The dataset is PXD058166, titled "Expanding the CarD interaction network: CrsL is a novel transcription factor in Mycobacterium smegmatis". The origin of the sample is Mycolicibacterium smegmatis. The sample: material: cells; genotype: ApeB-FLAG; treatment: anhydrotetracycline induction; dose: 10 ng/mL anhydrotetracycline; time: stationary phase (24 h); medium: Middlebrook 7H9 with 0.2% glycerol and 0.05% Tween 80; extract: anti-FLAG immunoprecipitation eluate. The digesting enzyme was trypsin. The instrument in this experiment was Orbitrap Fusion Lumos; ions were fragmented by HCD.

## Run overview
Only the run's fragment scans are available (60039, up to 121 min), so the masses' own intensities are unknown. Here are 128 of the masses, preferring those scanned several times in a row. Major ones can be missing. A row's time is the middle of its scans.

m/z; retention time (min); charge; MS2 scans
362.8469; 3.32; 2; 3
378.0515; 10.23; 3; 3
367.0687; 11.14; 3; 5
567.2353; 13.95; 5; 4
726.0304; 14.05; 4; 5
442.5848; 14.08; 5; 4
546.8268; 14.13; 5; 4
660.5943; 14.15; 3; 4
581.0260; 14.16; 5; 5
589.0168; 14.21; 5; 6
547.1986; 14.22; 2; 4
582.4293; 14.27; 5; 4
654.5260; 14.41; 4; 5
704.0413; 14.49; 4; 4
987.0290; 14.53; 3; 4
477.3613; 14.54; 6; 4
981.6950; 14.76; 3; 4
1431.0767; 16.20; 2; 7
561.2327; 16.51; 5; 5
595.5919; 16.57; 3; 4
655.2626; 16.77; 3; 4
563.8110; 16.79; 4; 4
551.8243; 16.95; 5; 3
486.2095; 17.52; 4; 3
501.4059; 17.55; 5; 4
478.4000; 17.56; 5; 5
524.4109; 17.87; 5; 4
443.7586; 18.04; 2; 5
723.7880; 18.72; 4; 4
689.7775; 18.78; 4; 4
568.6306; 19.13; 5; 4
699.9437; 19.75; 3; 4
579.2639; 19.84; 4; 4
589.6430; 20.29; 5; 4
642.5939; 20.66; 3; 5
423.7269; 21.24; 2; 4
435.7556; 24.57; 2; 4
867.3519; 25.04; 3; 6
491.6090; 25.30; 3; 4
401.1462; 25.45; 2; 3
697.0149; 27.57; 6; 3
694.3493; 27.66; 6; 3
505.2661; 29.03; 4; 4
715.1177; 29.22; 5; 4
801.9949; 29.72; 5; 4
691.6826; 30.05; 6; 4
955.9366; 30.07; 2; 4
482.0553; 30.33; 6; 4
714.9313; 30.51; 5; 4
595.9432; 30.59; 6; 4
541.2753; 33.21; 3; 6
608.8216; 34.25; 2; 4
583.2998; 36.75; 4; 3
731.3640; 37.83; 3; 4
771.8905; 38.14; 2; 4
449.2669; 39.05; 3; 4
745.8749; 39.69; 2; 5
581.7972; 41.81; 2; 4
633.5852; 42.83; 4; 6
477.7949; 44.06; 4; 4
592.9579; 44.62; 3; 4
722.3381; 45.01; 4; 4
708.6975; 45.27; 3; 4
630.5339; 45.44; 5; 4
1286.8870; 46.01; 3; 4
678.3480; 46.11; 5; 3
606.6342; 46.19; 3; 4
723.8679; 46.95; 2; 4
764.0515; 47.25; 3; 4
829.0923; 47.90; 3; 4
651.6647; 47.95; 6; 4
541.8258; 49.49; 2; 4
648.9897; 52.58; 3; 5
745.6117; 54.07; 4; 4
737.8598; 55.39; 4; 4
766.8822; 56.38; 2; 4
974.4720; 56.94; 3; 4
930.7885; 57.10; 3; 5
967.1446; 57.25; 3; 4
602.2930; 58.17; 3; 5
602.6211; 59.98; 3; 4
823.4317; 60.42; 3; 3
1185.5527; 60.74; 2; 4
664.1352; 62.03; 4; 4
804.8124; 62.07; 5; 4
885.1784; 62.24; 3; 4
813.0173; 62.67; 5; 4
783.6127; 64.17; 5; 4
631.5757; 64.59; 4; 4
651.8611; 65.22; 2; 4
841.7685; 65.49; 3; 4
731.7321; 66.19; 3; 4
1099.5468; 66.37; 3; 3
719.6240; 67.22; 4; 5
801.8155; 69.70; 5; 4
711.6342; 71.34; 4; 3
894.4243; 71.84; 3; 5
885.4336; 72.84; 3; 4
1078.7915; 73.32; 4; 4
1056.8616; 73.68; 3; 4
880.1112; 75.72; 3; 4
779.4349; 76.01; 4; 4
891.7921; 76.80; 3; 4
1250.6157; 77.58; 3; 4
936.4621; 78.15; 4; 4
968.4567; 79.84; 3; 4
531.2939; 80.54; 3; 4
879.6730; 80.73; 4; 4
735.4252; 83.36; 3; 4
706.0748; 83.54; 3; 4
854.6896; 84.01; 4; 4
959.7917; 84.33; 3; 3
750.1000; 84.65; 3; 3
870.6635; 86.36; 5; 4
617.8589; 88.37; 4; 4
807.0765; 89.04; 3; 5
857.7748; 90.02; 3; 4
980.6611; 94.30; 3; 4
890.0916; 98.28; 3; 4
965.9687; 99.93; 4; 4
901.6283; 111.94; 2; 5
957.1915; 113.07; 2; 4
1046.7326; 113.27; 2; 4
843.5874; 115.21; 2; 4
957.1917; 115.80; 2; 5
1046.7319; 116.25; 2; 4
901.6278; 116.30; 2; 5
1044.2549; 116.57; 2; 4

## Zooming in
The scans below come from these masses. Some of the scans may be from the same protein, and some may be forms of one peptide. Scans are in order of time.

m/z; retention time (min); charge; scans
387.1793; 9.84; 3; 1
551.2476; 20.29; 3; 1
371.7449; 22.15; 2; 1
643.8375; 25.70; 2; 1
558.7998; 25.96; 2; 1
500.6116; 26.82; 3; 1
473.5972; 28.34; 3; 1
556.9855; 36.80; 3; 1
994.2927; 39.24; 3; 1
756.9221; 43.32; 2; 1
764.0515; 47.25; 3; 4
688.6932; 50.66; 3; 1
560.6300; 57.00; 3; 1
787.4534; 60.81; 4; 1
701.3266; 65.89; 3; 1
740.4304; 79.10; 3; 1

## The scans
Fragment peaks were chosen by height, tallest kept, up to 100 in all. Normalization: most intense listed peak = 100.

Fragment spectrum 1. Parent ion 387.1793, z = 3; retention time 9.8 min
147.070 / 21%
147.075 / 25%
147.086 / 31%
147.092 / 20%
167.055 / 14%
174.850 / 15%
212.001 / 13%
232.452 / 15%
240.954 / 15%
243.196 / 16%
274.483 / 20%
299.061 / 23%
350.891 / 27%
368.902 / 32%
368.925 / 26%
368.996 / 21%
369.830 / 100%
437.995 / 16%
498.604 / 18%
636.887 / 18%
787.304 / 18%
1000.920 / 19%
Proposed sequence: none found

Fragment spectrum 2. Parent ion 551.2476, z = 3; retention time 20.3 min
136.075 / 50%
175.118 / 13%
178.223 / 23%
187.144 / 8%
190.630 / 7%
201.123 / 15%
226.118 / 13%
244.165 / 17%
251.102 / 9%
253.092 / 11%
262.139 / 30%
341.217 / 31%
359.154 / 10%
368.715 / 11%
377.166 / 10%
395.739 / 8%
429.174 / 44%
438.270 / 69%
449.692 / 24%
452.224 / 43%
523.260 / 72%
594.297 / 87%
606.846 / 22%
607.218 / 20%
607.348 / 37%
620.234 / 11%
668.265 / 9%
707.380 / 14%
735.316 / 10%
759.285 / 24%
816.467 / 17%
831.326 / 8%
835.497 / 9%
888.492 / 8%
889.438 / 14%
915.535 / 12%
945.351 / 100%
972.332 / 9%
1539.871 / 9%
Proposed sequence: AADRDDDADLAAYNR
Confidence: very likely
Other contenders: -
Matched peaks:
- 945.351: b9
- 594.297: y5
- 523.260: y4
- 136.075: imm(Y)
- 452.224: y3
- 759.285: b7
- 707.380: y6
- 175.118: y1

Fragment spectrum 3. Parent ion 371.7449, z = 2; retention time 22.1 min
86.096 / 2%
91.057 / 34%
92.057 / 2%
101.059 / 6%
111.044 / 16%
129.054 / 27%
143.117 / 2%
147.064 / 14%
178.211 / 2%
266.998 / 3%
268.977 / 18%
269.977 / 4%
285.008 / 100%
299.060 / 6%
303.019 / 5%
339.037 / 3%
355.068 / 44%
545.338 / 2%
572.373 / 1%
Proposed sequence: VAGILAAK
Confidence: toss-up
Other contenders: -
Matched peaks:
- 143.117: a2
- 86.096: imm(L/I)
- 572.373: y6

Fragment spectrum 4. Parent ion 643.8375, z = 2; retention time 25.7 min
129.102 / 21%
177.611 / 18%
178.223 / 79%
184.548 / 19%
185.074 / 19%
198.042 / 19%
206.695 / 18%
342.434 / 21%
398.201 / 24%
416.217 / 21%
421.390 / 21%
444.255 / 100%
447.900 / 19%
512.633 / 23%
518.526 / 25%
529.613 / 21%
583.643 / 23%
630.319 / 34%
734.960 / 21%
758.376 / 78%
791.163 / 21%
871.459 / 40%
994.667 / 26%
Proposed sequence: SAVSALQADPTAR
Confidence: very likely
Other contenders: -
Matched peaks:
- 444.255: y4
- 758.376: y7
- 871.459: y8
- 630.319: y6
- 398.201: b5-H2O
- 416.217: b5

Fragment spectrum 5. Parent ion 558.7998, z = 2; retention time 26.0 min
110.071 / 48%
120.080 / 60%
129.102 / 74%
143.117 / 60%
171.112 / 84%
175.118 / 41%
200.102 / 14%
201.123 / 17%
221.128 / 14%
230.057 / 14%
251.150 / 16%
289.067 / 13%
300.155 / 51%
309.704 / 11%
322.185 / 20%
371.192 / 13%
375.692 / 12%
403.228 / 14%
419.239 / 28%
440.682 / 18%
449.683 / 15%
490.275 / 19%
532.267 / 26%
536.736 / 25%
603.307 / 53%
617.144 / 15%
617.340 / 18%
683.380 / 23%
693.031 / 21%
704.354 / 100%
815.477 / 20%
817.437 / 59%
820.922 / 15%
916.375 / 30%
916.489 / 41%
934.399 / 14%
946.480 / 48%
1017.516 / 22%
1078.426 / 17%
Proposed sequence: VAELTAEVER
Confidence: near certain
Other contenders: -
Matched peaks:
- 704.354: y6
- 171.112: b2
- 143.117: a2
- 817.437: y7
- 603.307: y5
- 300.155: b3
- 946.480: y8
- 175.118: y1
- 532.267: y4
- 1017.516: y9
- 403.228: y3

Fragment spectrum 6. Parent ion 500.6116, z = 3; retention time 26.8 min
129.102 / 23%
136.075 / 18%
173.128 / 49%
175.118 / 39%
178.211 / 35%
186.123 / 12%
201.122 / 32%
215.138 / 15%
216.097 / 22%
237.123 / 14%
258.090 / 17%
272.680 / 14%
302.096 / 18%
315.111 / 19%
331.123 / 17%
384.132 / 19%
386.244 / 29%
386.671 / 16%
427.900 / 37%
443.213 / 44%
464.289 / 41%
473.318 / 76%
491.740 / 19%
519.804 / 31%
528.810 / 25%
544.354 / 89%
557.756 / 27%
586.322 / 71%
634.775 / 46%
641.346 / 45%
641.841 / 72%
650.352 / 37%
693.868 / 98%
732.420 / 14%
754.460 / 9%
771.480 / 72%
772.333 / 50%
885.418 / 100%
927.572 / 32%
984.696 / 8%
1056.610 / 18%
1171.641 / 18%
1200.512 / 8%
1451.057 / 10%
Proposed sequence: LSQDEGVNLAGIKR
Confidence: near certain
Other contenders: -
Matched peaks:
- 693.868: y13++
- 544.354: y5
- 473.318: y4
- 641.841: y12-NH3++
- 771.480: y7
- 586.322: y11++
- 173.128: a2
- 641.346: y12-H2O++
- 464.289: y9++
- 175.118: y1
- 650.352: y12++
- 927.572: y9
- 201.122: b2
- 519.804: y10-H2O++
- 386.244: y7++
- 528.810: y10++
- 216.097: internal SQ
- 302.096: internal DEG
- 1171.641: y11
- 1056.610: y10
- 331.123: internal SQD
- 272.680: y5++
- 754.460: y7-NH3

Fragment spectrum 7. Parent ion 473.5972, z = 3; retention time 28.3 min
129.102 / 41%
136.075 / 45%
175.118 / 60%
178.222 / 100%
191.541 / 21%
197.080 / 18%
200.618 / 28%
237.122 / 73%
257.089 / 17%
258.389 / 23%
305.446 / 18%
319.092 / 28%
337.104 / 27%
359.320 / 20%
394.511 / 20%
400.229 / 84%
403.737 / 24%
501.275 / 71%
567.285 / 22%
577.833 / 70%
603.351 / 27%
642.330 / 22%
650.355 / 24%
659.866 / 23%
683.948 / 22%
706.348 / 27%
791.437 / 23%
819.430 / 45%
Proposed sequence: TYDRLGLVTPQR
Confidence: near certain
Other contenders: -
Matched peaks:
- 400.229: y3
- 237.122: a2
- 501.275: y4
- 577.833: y10++
- 175.118: y1
- 819.430: b7
- 136.075: imm(Y)
- 200.618: y3++
- 706.348: b6
- 650.355: y11-H2O++
- 791.437: a7

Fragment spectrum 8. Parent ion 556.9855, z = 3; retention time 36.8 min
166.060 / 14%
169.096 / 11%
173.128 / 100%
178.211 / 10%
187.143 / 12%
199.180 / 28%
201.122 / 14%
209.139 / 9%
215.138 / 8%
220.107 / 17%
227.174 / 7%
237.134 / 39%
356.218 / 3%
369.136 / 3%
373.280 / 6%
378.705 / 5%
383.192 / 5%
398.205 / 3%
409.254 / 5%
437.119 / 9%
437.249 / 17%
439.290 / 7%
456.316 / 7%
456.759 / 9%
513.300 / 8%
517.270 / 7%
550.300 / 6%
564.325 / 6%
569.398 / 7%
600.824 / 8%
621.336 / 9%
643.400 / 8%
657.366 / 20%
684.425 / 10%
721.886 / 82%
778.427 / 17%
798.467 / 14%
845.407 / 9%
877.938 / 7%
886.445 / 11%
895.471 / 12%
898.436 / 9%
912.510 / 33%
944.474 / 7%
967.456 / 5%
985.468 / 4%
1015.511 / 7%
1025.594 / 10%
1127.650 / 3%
Proposed sequence: IIELTNQVDALQRR
Confidence: very likely
Other contenders: -
Matched peaks:
- 721.886: y12++
- 199.180: a2
- 657.366: y11++
- 778.427: y13++
- 643.400: y5
- 600.824: y10++
- 227.174: b2
- 550.300: y9++
- 356.218: b3

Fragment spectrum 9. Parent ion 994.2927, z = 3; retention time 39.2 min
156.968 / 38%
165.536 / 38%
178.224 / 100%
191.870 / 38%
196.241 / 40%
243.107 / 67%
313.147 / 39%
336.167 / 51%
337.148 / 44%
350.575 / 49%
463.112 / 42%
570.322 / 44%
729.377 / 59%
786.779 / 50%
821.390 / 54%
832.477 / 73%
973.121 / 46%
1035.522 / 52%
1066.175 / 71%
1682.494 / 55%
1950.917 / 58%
Proposed sequence: no peptide assigned

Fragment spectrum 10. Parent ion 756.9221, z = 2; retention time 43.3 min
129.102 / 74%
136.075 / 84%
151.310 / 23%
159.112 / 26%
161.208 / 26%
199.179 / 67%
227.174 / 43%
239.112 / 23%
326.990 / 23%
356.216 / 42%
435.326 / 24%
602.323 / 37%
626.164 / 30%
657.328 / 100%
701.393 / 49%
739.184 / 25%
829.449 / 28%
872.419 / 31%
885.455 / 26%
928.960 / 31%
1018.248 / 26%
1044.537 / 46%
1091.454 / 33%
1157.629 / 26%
Proposed sequence: IIELTNQVDALQR
Confidence: near certain
Other contenders: -
Matched peaks:
- 199.179: a2
- 701.393: y6
- 1044.537: y9
- 227.174: b2
- 356.216: b3
- 602.323: y5
- 829.449: y7
- 1157.629: y10

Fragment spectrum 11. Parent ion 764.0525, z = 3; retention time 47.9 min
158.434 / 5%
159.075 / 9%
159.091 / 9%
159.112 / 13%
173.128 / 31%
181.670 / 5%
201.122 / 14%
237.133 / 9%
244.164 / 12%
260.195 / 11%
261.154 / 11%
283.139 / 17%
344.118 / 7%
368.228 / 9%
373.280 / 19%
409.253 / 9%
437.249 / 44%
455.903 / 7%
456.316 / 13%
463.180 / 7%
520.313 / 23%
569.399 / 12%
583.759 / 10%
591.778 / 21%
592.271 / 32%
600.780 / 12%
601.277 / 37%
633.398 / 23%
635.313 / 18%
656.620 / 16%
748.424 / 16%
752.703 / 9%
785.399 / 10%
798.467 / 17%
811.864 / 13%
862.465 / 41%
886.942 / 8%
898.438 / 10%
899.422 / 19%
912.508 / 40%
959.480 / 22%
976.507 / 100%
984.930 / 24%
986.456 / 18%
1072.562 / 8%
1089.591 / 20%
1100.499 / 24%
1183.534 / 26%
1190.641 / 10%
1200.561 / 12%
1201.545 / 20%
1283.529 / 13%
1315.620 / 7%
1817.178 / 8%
Proposed sequence: no reliable match

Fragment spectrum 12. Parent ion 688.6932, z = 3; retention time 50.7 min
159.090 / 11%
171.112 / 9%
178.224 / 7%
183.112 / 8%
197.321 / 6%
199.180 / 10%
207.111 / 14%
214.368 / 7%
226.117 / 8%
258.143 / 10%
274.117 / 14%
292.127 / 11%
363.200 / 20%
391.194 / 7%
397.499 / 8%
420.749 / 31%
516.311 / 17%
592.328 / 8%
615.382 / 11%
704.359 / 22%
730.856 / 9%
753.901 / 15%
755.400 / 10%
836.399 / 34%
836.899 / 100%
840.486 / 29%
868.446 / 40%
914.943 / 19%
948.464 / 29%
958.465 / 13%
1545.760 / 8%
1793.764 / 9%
Proposed sequence: LIFENDYVTEPQVAAQVK
Confidence: toss-up
Other contenders: -
Matched peaks:
- 836.899: y15-H2O++
- 420.749: y8++
- 840.486: y8
- 516.311: y5
- 615.382: y6
- 199.180: a2

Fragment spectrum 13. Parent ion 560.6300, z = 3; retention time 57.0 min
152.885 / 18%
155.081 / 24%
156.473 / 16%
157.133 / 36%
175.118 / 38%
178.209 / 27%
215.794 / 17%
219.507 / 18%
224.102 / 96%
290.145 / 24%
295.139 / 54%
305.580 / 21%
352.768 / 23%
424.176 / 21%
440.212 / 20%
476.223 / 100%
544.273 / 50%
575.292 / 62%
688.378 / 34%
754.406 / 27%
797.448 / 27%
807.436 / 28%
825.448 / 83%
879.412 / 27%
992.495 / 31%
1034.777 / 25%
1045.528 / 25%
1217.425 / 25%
Proposed sequence: AIAEHLDELLVWDR
Confidence: near certain
Other contenders: -
Matched peaks:
- 476.223: y3
- 575.292: y4
- 175.118: y1
- 157.133: a2
- 688.378: y5
- 992.495: b9
- 879.412: b8
- 1045.528: y8
- 290.145: y2
- 440.212: b8++

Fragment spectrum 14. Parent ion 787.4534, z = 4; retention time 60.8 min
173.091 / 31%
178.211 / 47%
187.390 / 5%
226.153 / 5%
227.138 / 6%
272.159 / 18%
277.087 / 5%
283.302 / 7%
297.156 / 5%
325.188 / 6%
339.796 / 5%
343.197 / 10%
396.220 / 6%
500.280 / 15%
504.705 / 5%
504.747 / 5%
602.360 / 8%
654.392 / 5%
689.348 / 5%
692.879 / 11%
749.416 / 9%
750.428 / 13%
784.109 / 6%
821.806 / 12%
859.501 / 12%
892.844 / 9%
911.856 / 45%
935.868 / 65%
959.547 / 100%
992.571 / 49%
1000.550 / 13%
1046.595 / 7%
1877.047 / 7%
Proposed sequence: TAVAAGTLLTRPDVVALIASGGLPKGDALATAR
Confidence: very likely
Other contenders: -
Matched peaks:
- 911.856: y28+++
- 173.091: b2
- 272.159: b3
- 500.280: y10++
- 692.879: y15++
- 343.197: b4
- 749.416: y16++
- 892.844: y27+++
- 602.360: y6
- 1046.595: y22++
- 325.188: b4-H2O
- 396.220: b5-H2O

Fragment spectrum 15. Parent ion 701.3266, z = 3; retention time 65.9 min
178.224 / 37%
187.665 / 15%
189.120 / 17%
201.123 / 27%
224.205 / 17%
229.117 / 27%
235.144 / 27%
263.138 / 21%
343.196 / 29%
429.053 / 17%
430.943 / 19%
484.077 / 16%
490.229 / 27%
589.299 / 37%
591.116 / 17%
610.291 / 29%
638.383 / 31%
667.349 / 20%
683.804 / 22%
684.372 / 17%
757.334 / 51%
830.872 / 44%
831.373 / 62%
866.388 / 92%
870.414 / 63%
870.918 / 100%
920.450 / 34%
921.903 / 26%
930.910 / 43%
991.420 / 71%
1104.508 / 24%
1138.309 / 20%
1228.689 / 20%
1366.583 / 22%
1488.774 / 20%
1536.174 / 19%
Proposed sequence: AAVEAFFDFIEHDSQGYR
Confidence: very likely
Other contenders: -
Matched peaks:
- 866.388: y14++
- 991.420: y8
- 831.373: y13++ 13C
- 757.334: y12++
- 830.872: y13++
- 930.910: y15++
- 589.299: b6
- 610.291: y5
- 921.903: y15-H2O++
- 1104.508: y9
- 683.804: y11++
- 1366.583: y11

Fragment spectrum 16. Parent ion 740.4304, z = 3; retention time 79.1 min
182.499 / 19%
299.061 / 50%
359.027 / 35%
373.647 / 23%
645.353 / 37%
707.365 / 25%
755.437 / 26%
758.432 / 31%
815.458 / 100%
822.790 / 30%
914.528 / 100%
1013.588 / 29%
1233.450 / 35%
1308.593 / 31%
Proposed sequence: GGALNEIKPVNLVVGLIDELR
Confidence: very likely
Other contenders: -
Matched peaks:
- 914.528: y8
- 815.458: y7
- 645.353: y5
- 758.432: y6
- 1013.588: y9

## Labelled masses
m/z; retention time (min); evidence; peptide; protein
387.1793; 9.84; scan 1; unassigned; -
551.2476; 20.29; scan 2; AADRDDDADLAAYNR; Copper resistance D (I7G5U9)
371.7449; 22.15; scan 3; VAGILAAK (uncertain); moaC, if the peptide is right
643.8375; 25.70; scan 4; SAVSALQADPTAR; Copper resistance D (I7G5U9)
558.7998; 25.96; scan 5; VAELTAEVER; Transcriptional regulator, MerR family protein (A0QQD1)
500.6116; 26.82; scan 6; LSQDEGVNLAGIKR; Transcriptional regulator, MerR family protein (A0QQD1)
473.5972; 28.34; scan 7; TYDRLGLVTPQR; Transcriptional regulator, MerR family protein (A0QQD1)
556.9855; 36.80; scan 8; IIELTNQVDALQRR; Transcriptional regulator, MerR family protein (A0QQD1)
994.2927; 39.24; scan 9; unassigned; -
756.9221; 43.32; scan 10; IIELTNQVDALQR; Transcriptional regulator, MerR family protein (A0QQD1)
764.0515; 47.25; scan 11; unassigned; -
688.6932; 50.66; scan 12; LIFENDYVTEPQVAAQVK (uncertain); fasR, if the peptide is right
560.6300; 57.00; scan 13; AIAEHLDELLVWDR; Adenylate cyclase, putative (A0R091)
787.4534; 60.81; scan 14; TAVAAGTLLTRPDVVALIASGGLPKGDALATAR; moaC
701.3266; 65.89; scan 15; AAVEAFFDFIEHDSQGYR; fasR
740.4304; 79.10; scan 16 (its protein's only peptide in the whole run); GGALNEIKPVNLVVGLIDELR; Acetyl-CoA acetyltransferase (A0R466) (rests on one peptide)

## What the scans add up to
- Scans 2 and 4: 2 peptides of Copper resistance D (MSMEI_4585, I7G5U9). These scans cover residues 302-314 and 645-659 of its 672 residues.
- Scans 5, 6, 7, 8 and 10: 5 peptides of Transcriptional regulator, MerR family protein (MSMEG_0713, A0QQD1). These scans cover residues 30-41 and 63-100 of its 119 residues.